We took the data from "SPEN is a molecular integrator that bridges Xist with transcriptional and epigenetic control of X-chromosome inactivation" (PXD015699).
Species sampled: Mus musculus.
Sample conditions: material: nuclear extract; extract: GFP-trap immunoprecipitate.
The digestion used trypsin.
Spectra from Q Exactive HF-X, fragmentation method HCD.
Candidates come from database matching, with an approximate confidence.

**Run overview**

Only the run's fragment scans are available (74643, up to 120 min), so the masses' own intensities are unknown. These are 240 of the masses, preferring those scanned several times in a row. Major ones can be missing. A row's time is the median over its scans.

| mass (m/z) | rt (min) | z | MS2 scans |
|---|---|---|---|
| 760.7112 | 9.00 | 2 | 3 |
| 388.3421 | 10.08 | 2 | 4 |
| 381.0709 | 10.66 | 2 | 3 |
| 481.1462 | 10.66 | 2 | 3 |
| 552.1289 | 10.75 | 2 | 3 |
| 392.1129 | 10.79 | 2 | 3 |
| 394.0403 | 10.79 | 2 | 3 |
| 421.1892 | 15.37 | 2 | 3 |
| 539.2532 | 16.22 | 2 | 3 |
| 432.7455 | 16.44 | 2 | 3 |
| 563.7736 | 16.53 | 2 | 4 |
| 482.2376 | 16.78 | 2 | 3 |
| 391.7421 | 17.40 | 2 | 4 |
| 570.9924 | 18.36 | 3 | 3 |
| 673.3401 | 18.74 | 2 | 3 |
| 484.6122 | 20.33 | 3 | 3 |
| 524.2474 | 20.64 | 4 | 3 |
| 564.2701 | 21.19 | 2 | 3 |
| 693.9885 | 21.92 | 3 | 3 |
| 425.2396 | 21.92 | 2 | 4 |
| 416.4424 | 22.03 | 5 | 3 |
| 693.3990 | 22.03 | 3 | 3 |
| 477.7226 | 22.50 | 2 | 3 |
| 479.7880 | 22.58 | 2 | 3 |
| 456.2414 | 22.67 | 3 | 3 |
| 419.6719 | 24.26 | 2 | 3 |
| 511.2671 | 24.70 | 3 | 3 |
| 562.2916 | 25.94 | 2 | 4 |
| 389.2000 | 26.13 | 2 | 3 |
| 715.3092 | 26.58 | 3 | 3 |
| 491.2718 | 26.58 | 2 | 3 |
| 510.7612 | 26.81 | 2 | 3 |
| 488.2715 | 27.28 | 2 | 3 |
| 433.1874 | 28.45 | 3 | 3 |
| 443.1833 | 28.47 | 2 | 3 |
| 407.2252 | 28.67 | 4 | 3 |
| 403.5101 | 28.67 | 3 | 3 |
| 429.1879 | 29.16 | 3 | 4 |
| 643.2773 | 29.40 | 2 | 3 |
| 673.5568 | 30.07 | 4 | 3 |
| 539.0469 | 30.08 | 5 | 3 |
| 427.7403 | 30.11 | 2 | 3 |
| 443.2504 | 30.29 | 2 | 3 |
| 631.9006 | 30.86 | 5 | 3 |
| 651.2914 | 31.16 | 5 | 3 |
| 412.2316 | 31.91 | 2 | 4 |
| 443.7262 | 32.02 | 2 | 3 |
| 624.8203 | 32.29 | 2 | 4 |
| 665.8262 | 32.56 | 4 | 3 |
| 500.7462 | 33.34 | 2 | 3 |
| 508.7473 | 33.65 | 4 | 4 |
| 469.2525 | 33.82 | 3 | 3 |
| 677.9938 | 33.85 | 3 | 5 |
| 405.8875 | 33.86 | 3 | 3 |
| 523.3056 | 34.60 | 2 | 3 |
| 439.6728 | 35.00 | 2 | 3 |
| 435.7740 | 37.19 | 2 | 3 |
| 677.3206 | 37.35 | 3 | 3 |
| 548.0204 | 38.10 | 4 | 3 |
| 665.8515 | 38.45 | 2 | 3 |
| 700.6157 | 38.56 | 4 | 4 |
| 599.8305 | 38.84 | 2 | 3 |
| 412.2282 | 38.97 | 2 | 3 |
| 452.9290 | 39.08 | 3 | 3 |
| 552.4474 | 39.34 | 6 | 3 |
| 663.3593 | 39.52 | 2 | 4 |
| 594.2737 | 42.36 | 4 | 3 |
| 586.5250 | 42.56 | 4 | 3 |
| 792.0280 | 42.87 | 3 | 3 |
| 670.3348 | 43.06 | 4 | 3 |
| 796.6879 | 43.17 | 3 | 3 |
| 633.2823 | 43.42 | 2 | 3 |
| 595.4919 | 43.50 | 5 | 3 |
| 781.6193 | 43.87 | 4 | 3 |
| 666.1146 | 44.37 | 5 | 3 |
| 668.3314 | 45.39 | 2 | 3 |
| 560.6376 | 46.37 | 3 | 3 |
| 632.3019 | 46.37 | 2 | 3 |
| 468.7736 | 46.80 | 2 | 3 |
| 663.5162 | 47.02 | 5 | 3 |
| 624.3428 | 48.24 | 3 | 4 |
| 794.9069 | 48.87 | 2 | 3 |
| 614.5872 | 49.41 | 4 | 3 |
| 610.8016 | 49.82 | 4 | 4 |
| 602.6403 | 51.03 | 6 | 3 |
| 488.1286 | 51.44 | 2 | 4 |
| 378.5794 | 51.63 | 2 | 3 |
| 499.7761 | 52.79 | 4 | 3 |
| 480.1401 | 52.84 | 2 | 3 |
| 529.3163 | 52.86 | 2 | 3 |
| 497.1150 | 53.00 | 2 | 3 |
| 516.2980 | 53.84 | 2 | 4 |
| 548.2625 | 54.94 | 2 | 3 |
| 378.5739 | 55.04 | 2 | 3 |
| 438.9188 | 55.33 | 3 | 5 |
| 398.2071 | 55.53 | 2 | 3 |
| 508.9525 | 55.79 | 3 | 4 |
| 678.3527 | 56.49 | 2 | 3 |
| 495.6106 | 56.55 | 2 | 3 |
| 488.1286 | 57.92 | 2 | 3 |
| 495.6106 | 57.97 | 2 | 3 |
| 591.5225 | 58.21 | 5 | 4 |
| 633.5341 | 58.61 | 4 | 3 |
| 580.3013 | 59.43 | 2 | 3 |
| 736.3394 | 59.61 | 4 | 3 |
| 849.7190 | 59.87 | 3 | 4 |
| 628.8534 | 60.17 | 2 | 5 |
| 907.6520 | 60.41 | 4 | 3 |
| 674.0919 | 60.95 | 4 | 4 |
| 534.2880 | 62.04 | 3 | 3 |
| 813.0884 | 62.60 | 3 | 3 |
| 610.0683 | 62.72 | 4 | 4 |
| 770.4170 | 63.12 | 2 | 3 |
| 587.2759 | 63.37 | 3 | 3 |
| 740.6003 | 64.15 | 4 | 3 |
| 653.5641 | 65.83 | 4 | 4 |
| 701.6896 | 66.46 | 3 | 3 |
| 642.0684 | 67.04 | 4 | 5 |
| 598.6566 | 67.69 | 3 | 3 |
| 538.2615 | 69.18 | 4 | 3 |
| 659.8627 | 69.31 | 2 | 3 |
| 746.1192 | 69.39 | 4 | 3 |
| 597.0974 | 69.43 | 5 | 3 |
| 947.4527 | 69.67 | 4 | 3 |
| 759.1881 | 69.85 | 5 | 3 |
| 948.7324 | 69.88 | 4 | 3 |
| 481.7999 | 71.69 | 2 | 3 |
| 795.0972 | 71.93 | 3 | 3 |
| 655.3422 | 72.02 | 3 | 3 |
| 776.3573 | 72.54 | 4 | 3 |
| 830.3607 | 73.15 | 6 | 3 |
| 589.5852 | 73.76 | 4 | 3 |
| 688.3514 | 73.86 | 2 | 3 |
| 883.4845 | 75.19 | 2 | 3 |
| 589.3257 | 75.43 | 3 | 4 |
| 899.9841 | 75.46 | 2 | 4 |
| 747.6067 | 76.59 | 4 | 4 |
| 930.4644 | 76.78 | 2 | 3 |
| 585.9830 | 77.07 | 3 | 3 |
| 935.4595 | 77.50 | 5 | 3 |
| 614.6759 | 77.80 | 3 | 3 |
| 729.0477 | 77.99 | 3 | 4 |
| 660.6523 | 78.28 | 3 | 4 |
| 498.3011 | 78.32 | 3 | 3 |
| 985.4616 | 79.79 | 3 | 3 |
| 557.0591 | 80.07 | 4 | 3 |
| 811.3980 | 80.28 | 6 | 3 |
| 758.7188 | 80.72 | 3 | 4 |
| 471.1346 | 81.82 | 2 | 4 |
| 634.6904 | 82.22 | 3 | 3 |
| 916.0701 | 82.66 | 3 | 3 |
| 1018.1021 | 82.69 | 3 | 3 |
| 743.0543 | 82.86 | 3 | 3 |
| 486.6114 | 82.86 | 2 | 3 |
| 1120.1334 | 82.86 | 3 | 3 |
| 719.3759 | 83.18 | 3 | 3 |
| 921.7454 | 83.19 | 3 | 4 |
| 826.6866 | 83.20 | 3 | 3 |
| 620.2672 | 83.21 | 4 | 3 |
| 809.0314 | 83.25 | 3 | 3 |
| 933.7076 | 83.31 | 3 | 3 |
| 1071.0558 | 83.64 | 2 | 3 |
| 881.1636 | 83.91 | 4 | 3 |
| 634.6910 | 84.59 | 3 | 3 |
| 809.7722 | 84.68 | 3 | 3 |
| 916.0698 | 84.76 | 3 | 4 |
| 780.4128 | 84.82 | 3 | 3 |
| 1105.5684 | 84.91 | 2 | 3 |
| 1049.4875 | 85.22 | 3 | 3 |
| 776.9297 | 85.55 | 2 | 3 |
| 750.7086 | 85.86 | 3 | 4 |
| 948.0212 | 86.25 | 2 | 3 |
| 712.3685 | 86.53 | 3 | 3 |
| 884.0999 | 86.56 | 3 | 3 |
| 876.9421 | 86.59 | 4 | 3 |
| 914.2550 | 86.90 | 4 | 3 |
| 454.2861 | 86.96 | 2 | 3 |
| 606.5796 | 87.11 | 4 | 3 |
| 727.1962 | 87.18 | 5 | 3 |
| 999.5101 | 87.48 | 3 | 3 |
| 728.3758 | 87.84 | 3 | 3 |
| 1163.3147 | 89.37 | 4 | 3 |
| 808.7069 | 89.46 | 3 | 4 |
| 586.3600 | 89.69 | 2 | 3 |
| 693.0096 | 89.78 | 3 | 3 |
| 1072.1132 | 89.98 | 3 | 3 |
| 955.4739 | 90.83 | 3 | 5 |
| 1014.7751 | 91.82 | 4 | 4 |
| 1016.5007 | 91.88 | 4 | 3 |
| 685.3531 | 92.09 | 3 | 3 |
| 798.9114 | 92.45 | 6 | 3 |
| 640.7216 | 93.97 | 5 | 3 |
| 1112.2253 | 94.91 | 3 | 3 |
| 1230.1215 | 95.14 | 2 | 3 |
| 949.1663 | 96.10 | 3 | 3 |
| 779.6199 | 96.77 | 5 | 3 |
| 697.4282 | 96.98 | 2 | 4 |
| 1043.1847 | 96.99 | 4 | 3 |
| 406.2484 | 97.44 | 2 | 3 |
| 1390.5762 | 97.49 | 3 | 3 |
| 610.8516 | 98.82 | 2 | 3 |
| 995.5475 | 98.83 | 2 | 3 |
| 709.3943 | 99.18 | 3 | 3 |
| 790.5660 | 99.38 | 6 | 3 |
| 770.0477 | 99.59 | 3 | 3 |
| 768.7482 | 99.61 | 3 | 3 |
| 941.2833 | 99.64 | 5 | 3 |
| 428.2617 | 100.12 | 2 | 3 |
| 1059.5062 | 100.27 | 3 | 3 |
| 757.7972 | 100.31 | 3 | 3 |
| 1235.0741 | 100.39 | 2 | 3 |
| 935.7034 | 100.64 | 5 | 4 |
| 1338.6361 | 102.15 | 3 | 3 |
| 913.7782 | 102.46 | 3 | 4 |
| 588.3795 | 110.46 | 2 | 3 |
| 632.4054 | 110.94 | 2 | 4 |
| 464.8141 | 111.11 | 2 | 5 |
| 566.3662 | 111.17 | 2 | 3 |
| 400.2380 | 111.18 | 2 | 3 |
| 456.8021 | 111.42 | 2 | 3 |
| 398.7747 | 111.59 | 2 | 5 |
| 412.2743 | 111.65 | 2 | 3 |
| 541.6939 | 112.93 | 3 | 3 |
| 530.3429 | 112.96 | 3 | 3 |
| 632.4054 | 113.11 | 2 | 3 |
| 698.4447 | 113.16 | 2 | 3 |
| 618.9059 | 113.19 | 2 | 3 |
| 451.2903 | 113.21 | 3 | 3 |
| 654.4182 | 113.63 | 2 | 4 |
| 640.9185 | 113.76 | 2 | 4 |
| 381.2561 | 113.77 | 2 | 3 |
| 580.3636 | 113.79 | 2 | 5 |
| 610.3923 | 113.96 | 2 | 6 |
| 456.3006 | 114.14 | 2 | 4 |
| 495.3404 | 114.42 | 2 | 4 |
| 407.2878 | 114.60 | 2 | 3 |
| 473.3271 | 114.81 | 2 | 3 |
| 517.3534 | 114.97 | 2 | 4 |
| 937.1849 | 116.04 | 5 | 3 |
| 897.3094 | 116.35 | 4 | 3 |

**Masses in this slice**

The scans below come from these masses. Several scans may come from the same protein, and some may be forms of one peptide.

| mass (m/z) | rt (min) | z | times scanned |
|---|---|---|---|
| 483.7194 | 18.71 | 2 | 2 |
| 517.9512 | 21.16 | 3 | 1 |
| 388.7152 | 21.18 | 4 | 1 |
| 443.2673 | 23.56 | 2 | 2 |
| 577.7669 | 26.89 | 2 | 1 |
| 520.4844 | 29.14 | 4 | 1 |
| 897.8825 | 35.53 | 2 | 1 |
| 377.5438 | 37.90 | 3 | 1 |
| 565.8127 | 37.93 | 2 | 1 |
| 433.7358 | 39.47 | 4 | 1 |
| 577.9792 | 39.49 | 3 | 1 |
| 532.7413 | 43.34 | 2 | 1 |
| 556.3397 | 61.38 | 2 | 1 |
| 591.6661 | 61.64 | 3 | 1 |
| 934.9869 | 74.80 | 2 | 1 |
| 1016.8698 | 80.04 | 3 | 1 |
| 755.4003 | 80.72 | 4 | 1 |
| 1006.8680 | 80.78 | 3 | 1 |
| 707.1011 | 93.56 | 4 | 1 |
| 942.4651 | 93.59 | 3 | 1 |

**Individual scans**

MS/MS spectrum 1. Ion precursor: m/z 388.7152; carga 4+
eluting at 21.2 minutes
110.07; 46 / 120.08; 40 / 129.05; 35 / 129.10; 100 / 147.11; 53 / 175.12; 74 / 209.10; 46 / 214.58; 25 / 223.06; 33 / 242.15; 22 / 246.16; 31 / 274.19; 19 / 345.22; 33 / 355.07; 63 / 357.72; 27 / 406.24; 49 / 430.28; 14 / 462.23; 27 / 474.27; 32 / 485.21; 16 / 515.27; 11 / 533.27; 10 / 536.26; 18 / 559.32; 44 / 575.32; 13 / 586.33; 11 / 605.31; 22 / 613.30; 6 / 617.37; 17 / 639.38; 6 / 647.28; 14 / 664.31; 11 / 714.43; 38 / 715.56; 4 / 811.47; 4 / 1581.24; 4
Candidate sequences:
1. AHFEKQPPSNLRK | 99%
Annotation: imm. H 110.07 | imm. F 120.08 | y1-H2O 129.10 | y1 147.11 | b2 209.10 | y6++ 357.72 | y7++ 406.24 | b4 485.21 | int FEKQ 533.27 | b5 613.30 | y5 617.37 | y6 714.43 | y7 811.47

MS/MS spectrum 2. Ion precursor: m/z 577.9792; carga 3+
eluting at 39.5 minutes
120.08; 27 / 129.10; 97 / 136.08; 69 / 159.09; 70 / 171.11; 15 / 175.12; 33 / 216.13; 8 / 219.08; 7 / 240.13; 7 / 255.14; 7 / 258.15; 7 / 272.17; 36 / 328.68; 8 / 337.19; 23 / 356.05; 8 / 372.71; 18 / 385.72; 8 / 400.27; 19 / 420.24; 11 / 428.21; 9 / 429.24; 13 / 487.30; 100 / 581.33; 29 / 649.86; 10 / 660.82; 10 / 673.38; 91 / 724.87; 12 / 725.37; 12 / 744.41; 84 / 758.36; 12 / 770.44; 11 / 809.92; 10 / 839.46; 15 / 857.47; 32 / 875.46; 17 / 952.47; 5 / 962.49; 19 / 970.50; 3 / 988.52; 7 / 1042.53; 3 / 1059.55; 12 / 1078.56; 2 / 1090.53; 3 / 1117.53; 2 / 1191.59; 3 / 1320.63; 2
Candidate sequences:
1. LGLKETQSMAWSKPR | 99%
Annotation: imm. W 159.09 | b2 171.11 | y1 175.12 | int SK 216.13 | int SM 219.08 | y2-NH3 255.14 | y2 272.17 | y5-NH3++ 328.68 | y5++ 337.19 | y6++ 372.71 | b7++ 385.72 | y3 400.27 | b8-H2O++ 420.24 | b8++ 429.24 | y4 487.30 | y11++ 660.82 | y5 673.38 | y12++ 724.87 | y12++ iso1 725.37 | y6 744.41 | b7 770.44 | y14++ 809.92 | b8-H2O 839.46 | b8 857.47 | y7 875.46 | y8 962.49 | b9-H2O 970.50 | b9 988.52 | b10-NH3 1042.53 | b10 1059.55 | y10 1191.59 | y11 1320.63

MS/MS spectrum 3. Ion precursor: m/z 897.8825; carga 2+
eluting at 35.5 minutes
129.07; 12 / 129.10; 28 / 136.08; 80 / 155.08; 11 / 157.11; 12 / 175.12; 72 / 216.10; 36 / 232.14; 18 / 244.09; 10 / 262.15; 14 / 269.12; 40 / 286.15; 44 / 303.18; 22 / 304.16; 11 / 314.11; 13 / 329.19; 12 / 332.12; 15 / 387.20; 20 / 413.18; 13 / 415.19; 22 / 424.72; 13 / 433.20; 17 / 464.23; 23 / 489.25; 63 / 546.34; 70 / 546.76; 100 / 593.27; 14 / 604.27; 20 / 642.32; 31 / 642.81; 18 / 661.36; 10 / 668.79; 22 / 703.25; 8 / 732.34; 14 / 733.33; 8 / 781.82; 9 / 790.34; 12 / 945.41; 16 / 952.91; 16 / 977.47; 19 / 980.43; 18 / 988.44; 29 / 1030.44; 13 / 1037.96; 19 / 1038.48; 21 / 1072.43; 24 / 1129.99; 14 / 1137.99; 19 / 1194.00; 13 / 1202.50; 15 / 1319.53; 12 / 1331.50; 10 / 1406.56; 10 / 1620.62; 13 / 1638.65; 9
Candidate sequences:
1. NTNEEDDEVREAMSR | 99%
Annotation: y1-H2O 157.11 | y1 175.12 | b2 216.10 | y2 262.15 | y7++ 424.72 | y4 464.23 | y8++ 489.25 | y9++ 546.76 | y5 593.27 | y10++ 604.27 | y11++ 668.79 | b6 703.25 | y6-NH3 732.34 | y12++ 733.33 | y13-NH3++ 781.82 | y13++ 790.34 | y8 977.47 | b10 1202.50 | y11-NH3 1319.53 | b14 1620.62

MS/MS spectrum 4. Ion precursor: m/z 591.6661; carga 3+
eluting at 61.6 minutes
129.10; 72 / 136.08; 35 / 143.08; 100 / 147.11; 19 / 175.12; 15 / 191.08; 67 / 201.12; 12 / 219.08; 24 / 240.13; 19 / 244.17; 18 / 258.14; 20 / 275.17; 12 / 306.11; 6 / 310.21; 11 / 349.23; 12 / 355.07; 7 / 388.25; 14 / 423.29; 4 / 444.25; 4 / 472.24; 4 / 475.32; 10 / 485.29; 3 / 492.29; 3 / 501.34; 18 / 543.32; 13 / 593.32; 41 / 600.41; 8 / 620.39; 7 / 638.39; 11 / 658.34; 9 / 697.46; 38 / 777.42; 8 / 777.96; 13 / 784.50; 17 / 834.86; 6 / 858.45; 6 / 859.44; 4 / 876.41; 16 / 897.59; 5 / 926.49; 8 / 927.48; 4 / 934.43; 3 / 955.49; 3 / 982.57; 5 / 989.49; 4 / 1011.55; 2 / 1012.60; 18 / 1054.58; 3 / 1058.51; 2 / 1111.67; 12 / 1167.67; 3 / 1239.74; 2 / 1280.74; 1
Candidate sequences:
1. SMSVEKVDISPVLLQK | 99%
Annotation: y1-H2O 129.10 | y1 147.11 | a2 191.08 | int IS 201.12 | b2 219.08 | y2-NH3 258.14 | y2 275.17 | b3 306.11 | int PVL 310.21 | y6++ 349.23 | y3 388.25 | int PVLL 423.29 | int SVEK 444.25 | int EKVD 472.24 | y4 501.34 | y5 600.41 | y11++ 620.39 | y6 697.46 | y14++ 777.96 | y7 784.50 | b8 876.41 | b9 989.49 | y9 1012.60 | b10-H2O 1058.51 | y10 1111.67

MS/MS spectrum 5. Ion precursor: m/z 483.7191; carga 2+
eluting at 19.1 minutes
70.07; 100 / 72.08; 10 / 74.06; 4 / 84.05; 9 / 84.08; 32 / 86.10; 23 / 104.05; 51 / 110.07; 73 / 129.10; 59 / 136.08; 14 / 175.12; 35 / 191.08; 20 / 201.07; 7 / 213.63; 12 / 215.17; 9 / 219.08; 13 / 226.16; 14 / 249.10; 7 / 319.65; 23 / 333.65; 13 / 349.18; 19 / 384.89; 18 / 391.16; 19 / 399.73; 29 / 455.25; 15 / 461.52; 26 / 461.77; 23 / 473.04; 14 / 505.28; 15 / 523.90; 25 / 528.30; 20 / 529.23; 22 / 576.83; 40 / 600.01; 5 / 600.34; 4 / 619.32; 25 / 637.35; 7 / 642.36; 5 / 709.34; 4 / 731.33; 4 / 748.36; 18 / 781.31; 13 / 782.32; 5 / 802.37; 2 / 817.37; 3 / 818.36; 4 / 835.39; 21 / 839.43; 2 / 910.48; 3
Candidate sequences:
1. MSENGVSSR | 99%
Annotation: imm. V 72.08 | imm. E-H2O 84.05 | imm. M 104.05 | y1 175.12 | a2 191.08 | b2-H2O 201.07 | b2 219.08 | y3 349.18 | y5 505.28 | y6 619.32 | y7-NH3 731.33 | y7 748.36 | y8-H2O 817.37 | y8-NH3 818.36 | y8 835.39

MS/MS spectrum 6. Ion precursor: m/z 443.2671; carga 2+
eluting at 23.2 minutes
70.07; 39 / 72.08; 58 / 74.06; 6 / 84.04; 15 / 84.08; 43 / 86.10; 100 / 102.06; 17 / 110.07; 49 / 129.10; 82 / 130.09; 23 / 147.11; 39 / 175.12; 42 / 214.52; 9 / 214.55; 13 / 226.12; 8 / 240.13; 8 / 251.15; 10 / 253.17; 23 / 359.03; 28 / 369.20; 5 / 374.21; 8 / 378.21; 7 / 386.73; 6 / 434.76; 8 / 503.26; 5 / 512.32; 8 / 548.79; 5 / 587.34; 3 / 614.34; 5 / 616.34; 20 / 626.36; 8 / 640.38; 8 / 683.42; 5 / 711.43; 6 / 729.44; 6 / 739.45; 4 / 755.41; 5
Candidate sequences:
1. IRLEQAR | 90%
Annotation: imm. E-H2O 84.04 | imm. L/I 86.10 | imm. E 102.06 | y1 175.12 | b2-NH3 253.17 | y3 374.21 | y6-NH3++ 378.21 | y6++ 386.73 | precursor-NH3++ 434.76 | y4 503.26 | b4 512.32 | y5 616.34 | b5 640.38 | y6-NH3 755.41

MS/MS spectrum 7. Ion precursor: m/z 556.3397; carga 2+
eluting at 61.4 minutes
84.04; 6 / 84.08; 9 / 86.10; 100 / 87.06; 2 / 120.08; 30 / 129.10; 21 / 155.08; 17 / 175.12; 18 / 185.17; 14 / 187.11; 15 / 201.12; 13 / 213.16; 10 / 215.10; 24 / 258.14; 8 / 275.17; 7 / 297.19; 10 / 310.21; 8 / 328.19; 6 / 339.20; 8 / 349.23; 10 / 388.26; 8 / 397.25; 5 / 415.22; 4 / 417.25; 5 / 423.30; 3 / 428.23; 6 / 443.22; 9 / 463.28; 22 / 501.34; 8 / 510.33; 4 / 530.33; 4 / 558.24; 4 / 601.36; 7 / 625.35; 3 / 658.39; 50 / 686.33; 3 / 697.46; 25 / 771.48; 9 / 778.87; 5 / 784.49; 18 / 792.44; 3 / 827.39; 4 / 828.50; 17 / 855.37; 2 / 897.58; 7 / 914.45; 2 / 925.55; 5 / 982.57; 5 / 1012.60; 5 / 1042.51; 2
Compared with scan 4, the neutral mass is about 661.31 Da lighter. The peaks in common include scan 4's y2, y3, y4, y6, y6++, y7 and y9. Moved by the same mass: scan 4's b9 to 328.19 (b3 here).
Candidate sequences:
1. VDISPVLLQK | 99%
Annotation: imm. Q-NH3 84.04 | imm. K-NH3 84.08 | imm. L/I 86.10 | y1-H2O 129.10 | int VL-CO 185.17 | a2 187.11 | int IS 201.12 | int VL 213.16 | b2 215.10 | y2-NH3 258.14 | y2 275.17 | int PVL 310.21 | b3 328.19 | y6++ 349.23 | y3 388.26 | b4 415.22 | int PVLL 423.30 | y4 501.34 | y6 697.46 | y7 784.49 | y8 897.58 | y9 1012.60
Looks chimeric with: MGPGIGAILER, charge 2, m/z 557.31; its peaks: y1 175.12 | y3 417.25 | y4 530.33 | y5 601.36 | y6 658.39 | y7 771.48 | y8 828.50 | y9 925.55 | y10 982.57

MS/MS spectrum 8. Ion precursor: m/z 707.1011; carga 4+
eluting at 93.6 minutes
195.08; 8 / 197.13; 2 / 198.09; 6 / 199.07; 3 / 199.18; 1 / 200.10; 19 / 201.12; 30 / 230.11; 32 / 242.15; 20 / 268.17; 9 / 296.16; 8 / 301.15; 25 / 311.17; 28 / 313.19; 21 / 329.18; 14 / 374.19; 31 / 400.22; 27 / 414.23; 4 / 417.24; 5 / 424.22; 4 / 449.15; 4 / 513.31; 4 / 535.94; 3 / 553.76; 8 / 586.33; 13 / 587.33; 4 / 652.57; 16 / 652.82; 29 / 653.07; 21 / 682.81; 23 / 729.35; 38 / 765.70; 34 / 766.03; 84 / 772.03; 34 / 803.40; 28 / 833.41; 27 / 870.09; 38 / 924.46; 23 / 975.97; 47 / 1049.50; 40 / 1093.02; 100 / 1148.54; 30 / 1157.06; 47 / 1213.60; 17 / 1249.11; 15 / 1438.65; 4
Candidate sequences:
1. VTQAIQSFCLEKIEEMLDSAERER | 99%
Annotation: int QA 200.10 | b2 201.12 | int TQ 230.11 | int IQ 242.15 | int TQA 301.15 | b3-H2O 311.17 | int QAI 313.19 | b3 329.18 | y6++ 374.19 | b4 400.22 | int TQAI 414.23 | b5 513.31 | y13+++ 535.94 | y9++ 553.76 | y11++ 682.81 | y13++ 803.40 | y15++ 924.46 | y16++ 975.97 | y17++ 1049.50 | y18++ 1093.02 | y19-NH3++ 1148.54 | y19++ 1157.06 | y20++ 1213.60 | y21++ 1249.11

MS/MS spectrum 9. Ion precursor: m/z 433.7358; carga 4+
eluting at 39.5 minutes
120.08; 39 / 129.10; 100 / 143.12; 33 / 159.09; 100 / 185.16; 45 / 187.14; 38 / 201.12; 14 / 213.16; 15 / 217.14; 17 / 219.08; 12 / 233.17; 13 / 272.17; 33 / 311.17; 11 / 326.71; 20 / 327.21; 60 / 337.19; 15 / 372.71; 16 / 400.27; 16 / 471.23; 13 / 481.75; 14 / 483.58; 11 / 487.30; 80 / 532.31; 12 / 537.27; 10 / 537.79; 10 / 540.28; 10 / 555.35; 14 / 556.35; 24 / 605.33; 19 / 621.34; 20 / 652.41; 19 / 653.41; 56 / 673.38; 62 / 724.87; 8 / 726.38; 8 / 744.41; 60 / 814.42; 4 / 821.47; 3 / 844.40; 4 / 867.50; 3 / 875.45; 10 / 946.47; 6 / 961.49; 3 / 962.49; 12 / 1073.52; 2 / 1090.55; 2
Same neutral mass as scan 2, at another charge and at about the same time. Shared peaks include that scan's y4, y5, y5++, y6, y6++, y7, y8 and y12++.
Candidate sequences:
1. LGLKETQSMAWSKPR | 99%
Annotation: a2 143.12 | imm. W 159.09 | int SM 219.08 | y2 272.17 | y5++ 337.19 | y6++ 372.71 | y3 400.27 | y8++ 481.75 | y12+++ 483.58 | y4 487.30 | y9-NH3++ 537.27 | y14+++ 540.28 | y5 673.38 | y12++ 724.87 | y6 744.41 | y7 875.45 | y8 962.49 | y9-NH3 1073.52 | y9 1090.55

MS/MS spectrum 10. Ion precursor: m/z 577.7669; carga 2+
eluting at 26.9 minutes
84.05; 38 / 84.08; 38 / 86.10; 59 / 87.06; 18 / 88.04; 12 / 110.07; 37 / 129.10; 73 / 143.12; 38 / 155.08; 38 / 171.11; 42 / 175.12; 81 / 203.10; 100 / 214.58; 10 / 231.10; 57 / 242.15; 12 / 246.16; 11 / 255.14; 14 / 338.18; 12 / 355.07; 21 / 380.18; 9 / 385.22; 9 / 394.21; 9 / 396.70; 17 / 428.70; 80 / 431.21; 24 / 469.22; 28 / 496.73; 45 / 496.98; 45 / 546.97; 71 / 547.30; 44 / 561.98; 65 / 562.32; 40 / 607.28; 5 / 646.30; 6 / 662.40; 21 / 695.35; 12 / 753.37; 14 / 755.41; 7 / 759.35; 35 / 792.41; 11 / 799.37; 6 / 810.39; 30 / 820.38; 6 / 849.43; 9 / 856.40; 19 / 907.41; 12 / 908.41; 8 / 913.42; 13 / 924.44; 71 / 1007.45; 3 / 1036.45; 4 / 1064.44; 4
Candidate sequences:
1. TENGGQVMYR | 99%
Annotation: imm. E-H2O 84.05 | imm. N 87.06 | y1 175.12 | a2 203.10 | b2 231.10 | y2 338.18 | y3 469.22 | y6 753.37 | y7 810.39 | y8-NH3 907.41 | y8 924.44 | y9-NH3 1036.45

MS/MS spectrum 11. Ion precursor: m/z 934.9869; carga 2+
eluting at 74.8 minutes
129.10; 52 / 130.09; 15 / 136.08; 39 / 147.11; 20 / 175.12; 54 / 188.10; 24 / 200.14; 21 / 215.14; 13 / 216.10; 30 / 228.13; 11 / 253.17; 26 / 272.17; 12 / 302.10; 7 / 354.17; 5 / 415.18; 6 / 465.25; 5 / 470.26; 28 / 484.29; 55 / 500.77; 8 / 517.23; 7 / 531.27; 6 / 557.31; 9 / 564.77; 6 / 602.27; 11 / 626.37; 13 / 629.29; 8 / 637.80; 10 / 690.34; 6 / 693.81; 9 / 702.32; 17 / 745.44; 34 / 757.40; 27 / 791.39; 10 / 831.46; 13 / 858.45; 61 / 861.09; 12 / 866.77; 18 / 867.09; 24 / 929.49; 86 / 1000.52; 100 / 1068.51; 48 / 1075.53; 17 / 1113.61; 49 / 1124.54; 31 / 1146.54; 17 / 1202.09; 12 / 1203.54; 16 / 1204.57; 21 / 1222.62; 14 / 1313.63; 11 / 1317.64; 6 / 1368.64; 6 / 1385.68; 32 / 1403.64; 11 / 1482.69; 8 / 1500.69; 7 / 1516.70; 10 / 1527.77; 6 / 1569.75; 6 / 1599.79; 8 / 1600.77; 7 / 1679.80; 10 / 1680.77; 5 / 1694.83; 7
Candidate sequences:
1. LRVDYSGGFEPFNVLR | 99%
Annotation: imm. Y 136.08 | y1 175.12 | b2-NH3 253.17 | b4 484.29 | y9-NH3++ 531.27 | y6 745.44 | b7 791.39 | b10 1124.54 | b11-NH3 1204.57 | y11 1222.62 | b12 1368.64 | y12 1385.68 | b13 1482.69 | y13 1500.69 | y14 1599.79 | b15 1694.83

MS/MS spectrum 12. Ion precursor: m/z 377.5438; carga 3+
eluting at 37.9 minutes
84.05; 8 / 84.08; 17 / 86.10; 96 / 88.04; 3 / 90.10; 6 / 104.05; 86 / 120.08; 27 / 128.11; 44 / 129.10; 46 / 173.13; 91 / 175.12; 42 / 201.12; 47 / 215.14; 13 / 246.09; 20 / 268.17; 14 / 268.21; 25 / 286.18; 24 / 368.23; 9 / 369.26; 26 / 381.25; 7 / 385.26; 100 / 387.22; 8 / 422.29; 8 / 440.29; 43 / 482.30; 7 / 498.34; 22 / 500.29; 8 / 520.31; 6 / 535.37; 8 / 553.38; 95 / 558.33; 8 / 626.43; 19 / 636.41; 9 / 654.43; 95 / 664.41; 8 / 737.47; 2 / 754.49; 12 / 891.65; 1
Candidate sequences:
1. MNMQKLPLR | 99%
Annotation: imm. Q-NH3 84.05 | imm. K-NH3 84.08 | imm. L/I 86.10 | imm. M 104.05 | y1 175.12 | b2 246.09 | y3-NH3 368.23 | y3 385.26 | y4 498.34 | y8++ 500.29 | y5 626.43 | y6-NH3 737.47 | y6 754.49

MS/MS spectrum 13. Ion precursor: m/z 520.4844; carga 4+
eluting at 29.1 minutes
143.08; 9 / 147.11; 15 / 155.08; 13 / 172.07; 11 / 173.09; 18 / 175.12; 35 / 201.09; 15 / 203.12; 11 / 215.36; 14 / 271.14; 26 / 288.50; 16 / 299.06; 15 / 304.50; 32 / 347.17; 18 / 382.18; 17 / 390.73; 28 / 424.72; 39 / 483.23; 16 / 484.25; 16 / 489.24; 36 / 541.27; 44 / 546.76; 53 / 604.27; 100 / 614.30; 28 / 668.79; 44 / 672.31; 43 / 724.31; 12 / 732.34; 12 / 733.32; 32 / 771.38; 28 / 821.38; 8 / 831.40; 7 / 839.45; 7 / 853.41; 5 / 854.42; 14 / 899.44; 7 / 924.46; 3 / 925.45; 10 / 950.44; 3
Relative to scan 3, the neutral mass is about 284.16 Da heavier. Shared peaks include that scan's y1, y7++, y8++, y9++, y10++, y11++ and y12++.
Candidate sequences:
1. QRNTNEEDDEVREAMSR | 90%
Annotation: int EA-CO 173.09 | y1 175.12 | int EA 201.09 | b3-NH3 382.18 | y7++ 424.72 | b4-NH3 483.23 | y8++ 489.24 | y9++ 546.76 | y10++ 604.27 | b5 614.30 | y11++ 668.79 | y12-H2O++ 724.31 | y6-NH3 732.34 | y12++ 733.32

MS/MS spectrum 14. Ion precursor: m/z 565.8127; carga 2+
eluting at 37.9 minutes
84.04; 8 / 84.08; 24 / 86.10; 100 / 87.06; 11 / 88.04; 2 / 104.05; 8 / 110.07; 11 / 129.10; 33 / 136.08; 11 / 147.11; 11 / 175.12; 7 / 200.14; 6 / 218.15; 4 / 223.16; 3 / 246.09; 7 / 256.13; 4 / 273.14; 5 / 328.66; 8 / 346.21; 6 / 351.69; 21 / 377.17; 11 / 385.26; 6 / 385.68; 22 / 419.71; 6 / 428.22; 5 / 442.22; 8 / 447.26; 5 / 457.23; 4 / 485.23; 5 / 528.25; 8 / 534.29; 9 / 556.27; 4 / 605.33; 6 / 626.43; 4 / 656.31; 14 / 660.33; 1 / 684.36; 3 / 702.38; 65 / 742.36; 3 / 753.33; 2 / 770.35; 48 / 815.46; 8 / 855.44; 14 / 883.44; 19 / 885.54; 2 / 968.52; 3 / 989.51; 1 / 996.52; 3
Same neutral mass as scan 12, in a different charge state and at about the same time. Recurring here: that scan's b2, y1, y3 and y5.
Candidate sequences:
1. MNMQKLPLR | 90%
Annotation: imm. Q-NH3 84.04 | imm. K-NH3 84.08 | imm. L/I 86.10 | imm. N 87.06 | imm. M 104.05 | y1 175.12 | b2 246.09 | y3 385.26 | y5 626.43 | y7 885.54

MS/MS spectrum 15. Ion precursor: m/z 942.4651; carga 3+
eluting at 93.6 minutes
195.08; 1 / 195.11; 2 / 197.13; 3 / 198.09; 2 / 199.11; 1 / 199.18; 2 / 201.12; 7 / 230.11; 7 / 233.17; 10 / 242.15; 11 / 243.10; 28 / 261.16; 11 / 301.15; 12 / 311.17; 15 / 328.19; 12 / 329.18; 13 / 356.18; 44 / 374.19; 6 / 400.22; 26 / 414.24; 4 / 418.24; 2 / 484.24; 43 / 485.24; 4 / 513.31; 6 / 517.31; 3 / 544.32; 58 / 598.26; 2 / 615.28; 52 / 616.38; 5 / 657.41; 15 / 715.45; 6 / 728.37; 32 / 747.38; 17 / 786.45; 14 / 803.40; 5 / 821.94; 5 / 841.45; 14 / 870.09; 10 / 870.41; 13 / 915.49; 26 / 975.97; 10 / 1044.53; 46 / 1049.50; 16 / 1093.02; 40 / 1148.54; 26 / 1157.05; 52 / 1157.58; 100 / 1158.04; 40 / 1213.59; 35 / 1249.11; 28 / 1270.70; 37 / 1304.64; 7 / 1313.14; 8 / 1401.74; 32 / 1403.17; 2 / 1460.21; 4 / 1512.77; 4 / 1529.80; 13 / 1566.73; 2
Same neutral mass as scan 8, in a different charge state and at about the same time. The peaks in common include that scan's y6++, y13++, y16++, y17++, y18++, y19++, y20++ and y21++.
Candidate sequences:
1. VTQAIQSFCLEKIEEMLDSAERER | 90%
Annotation: b2 201.12 | int TQA 301.15 | b3-H2O 311.17 | b3 329.18 | y6++ 374.19 | b4 400.22 | int TQAI 414.24 | b5 513.31 | y6 747.38 | y13++ 803.40 | y16++ 975.97 | y17++ 1049.50 | y18++ 1093.02 | y19-NH3++ 1148.54 | y19++ 1157.05 | y20++ 1213.59 | y21++ 1249.11 | y22-NH3++ 1304.64 | y22++ 1313.14

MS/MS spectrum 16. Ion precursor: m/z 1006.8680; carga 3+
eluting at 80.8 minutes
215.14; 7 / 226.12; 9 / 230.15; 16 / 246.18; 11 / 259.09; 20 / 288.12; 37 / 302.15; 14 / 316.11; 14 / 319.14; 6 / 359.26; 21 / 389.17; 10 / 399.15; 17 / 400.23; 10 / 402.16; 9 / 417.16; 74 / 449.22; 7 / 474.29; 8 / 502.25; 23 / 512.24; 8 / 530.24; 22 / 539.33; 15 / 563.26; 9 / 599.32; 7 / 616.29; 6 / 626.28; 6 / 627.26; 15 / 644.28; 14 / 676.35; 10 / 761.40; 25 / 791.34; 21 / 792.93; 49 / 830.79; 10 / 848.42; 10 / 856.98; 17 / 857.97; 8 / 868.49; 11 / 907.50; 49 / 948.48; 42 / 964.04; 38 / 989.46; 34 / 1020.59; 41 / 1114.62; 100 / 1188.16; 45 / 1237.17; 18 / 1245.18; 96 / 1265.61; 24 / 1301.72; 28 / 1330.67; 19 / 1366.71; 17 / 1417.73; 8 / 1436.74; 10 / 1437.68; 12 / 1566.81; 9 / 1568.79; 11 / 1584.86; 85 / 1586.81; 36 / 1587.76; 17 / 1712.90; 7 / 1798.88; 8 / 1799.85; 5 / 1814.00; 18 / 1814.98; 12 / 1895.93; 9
Candidate sequences:
1. TGEEINFGMLITKPASEGATLRVEDLVK | 99%
Annotation: int IT 215.14 | int TK 230.15 | y2 246.18 | int EE 259.09 | b3 288.12 | int GML 302.15 | int GEE 316.11 | int NFG 319.14 | y3 359.26 | a4 389.17 | b4-H2O 399.15 | b4 417.16 | int FGML 449.22 | y4 474.29 | a5 502.25 | b5-H2O 512.24 | b5 530.24 | a6 616.29 | b6-H2O 626.28 | b6-NH3 627.26 | b6 644.28 | y15++ 792.93 | y16++ 856.98 | y17++ 907.50 | y18++ 964.04 | y19++ 1020.59 | y21++ 1114.62 | y22++ 1188.16 | y23++ 1245.18 | y24++ 1301.72 | b25++ 1330.67 | b27++ 1436.74 | y15 1584.86 | y17 1814.00

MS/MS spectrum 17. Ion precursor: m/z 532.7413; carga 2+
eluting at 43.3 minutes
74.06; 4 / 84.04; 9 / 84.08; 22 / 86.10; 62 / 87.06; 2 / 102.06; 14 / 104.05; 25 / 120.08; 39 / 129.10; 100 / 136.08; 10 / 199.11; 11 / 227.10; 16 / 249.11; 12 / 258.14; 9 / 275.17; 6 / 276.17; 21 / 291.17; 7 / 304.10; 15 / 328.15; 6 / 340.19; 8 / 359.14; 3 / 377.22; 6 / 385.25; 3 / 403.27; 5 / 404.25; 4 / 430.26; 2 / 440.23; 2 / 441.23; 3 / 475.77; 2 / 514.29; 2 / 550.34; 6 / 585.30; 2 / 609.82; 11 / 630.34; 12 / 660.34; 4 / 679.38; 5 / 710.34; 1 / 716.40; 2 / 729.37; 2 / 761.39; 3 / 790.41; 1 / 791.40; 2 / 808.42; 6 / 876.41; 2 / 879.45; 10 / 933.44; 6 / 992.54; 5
Candidate sequences:
1. MGDMPELSGK | 99%
Annotation: imm. E-H2O 84.04 | imm. K-NH3 84.08 | imm. L/I 86.10 | imm. E 102.06 | imm. M 104.05 | y1-H2O 129.10 | y5-H2O++ 258.14 | y3 291.17 | b3 304.10 | int PEL 340.19 | y4 404.25 | y6 630.34 | y7 761.39 | y8 876.41 | y9 933.44

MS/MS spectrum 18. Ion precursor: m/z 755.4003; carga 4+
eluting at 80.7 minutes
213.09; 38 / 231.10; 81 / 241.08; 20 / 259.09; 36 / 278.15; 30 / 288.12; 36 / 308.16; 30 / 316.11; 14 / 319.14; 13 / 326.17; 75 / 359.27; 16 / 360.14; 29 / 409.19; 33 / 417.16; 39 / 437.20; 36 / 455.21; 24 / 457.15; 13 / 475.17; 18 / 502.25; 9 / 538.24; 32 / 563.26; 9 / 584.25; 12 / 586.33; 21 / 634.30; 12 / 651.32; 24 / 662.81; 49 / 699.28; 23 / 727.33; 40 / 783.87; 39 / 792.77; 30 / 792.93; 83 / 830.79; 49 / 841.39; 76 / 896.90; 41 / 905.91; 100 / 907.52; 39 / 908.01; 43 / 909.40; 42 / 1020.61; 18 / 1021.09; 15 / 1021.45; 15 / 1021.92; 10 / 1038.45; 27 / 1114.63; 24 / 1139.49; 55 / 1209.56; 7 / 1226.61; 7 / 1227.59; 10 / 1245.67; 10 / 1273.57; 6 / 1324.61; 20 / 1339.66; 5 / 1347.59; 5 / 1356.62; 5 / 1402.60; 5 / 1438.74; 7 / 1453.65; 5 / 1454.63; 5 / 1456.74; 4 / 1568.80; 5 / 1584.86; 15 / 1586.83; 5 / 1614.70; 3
Same neutral mass as scan 16, at another charge and at about the same time. Shared peaks include that scan's b3, b4, y3, y15, y15++ and y21++.
Candidate sequences:
1. TGEEINFGMLITKPASEGATLRVEDLVK | 60%
2. something unlisted | 40%
Annotation: b3 288.12 | y3 359.27 | b4 417.16 | y15++ 792.93 | y21++ 1114.63 | y15 1584.86

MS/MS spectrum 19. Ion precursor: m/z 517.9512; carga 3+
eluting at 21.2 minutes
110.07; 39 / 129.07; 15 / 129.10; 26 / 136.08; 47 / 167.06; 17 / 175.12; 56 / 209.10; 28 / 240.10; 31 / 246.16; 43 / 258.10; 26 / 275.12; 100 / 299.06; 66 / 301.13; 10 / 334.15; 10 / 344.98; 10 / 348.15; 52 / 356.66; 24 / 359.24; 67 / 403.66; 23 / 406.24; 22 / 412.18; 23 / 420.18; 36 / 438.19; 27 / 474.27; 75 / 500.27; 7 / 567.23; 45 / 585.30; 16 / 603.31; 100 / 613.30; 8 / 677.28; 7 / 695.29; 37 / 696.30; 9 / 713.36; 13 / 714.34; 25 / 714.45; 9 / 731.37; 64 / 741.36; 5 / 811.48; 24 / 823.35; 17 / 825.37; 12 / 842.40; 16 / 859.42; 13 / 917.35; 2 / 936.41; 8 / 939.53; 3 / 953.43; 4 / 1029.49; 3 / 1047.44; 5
The same neutral mass as scan 1, at another charge and at about the same time. Shared peaks include that scan's b2, b5, y7 and y7++.
Candidate sequences:
1. AHFEKQPPSNLRK | 90%
Annotation: imm. H 110.07 | y1-H2O 129.10 | b2 209.10 | y7++ 406.24 | b5 613.30 | b6 741.36 | y7 811.48 | y8 939.53
Looks chimeric with: HHYEQQQEDLAR, charge 3, m/z 518.57; its peaks: y1 175.12 | y2 246.16 | b2 275.12 | y3 359.24 | b3 438.19 | y4 474.27 | b4 567.23 | y5 603.31 | b5 695.29 | y6 731.37 | b6 823.35 | y7 859.42

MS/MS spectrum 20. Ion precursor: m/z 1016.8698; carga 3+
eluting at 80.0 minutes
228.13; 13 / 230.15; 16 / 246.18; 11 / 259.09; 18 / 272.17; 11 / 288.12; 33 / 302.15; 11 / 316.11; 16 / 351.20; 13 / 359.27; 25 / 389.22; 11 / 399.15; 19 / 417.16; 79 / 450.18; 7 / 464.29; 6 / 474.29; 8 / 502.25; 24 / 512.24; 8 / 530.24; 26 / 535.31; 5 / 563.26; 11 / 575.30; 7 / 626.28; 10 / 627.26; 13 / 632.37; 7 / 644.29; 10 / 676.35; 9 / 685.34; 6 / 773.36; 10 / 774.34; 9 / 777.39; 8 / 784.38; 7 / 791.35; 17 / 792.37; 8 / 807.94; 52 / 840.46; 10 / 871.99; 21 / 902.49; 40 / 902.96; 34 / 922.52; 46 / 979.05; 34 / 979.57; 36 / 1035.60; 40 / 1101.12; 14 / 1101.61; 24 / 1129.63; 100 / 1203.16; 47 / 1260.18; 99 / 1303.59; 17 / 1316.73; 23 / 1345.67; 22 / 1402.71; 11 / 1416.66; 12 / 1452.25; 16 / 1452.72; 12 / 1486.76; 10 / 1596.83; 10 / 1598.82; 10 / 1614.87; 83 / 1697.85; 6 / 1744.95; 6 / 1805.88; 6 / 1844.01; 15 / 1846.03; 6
Candidate sequences:
1. TGEEINFGMLITK[Methyl]P[Oxidation]ASEGATLRVEDLVK | 40%
2. something unlisted | 60%
Annotation: int IN 228.13 | y2 246.18 | int EE 259.09 | b3 288.12 | int GML 302.15 | int GEE 316.11 | y3 359.27 | b4-H2O 399.15 | b4 417.16 | int NFGM 450.18 | y4 474.29 | b5-H2O 512.24 | b5 530.24 | b6-H2O 626.28 | b6-NH3 627.26 | b6 644.29 | b7-NH3 774.34 | b7 791.35 | y16++ 871.99 | y17++ 922.52 | y18++ 979.05 | y19++ 1035.60 | y20++ 1101.12 | y20++ iso1 1101.61 | y21++ 1129.63 | y22++ 1203.16 | y23++ 1260.18 | y24++ 1316.73 | b25++ 1345.67 | y17 1844.01

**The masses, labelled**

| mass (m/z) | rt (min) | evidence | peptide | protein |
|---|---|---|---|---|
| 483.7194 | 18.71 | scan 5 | MSENGVSSR | Naa25 |
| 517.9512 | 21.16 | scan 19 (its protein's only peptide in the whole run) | AHFEKQPPSNLRK | Ebf1 (or a close relative) (rests on one peptide) |
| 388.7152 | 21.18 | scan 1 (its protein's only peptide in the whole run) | AHFEKQPPSNLRK | Ebf1 (or a close relative) (rests on one peptide) |
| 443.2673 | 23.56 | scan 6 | IRLEQAR | Kdm5b |
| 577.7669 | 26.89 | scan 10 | TENGGQVMYR | Usf1 |
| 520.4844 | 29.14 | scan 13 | QRNTNEEDDEVREAMSR | Mre11 |
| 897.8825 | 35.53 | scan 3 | NTNEEDDEVREAMSR | Mre11 |
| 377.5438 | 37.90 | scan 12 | MNMQKLPLR | Mre11 |
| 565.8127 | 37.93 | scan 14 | MNMQKLPLR | Mre11 |
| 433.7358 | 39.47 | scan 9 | LGLKETQSMAWSKPR | Timm23 |
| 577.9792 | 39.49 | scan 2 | LGLKETQSMAWSKPR | Timm23 |
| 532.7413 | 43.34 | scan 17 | MGDMPELSGK | Ubp1 |
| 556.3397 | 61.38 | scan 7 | VDISPVLLQK | Mre11 |
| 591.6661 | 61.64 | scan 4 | SMSVEKVDISPVLLQK | Mre11 |
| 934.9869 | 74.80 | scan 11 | LRVDYSGGFEPFNVLR | Mre11 |
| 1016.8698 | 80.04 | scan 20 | TGEEINFGMLITK[Methyl]P[Oxidation]ASEGATLRVEDLVK (only a guess) | Mre11, if the peptide is right |
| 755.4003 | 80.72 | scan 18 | TGEEINFGMLITKPASEGATLRVEDLVK (uncertain) | Mre11, if the peptide is right |
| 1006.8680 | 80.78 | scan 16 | TGEEINFGMLITKPASEGATLRVEDLVK | Mre11 |
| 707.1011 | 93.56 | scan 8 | VTQAIQSFCLEKIEEMLDSAERER | Mre11 |
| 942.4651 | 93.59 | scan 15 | VTQAIQSFCLEKIEEMLDSAERER | Mre11 |

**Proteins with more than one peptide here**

- Scans 3, 4, 7, 8, 11, 12, 13, 14, 15 and 16: 8 peptides of Double-strand break repair protein MRE11 (Mre11, Q61216). These scans cover residues 156-171, 294-302, 328-351, 365-380, 408-435 and 510-526 of its 706 residues. Scans 18 and 20 may belong here too.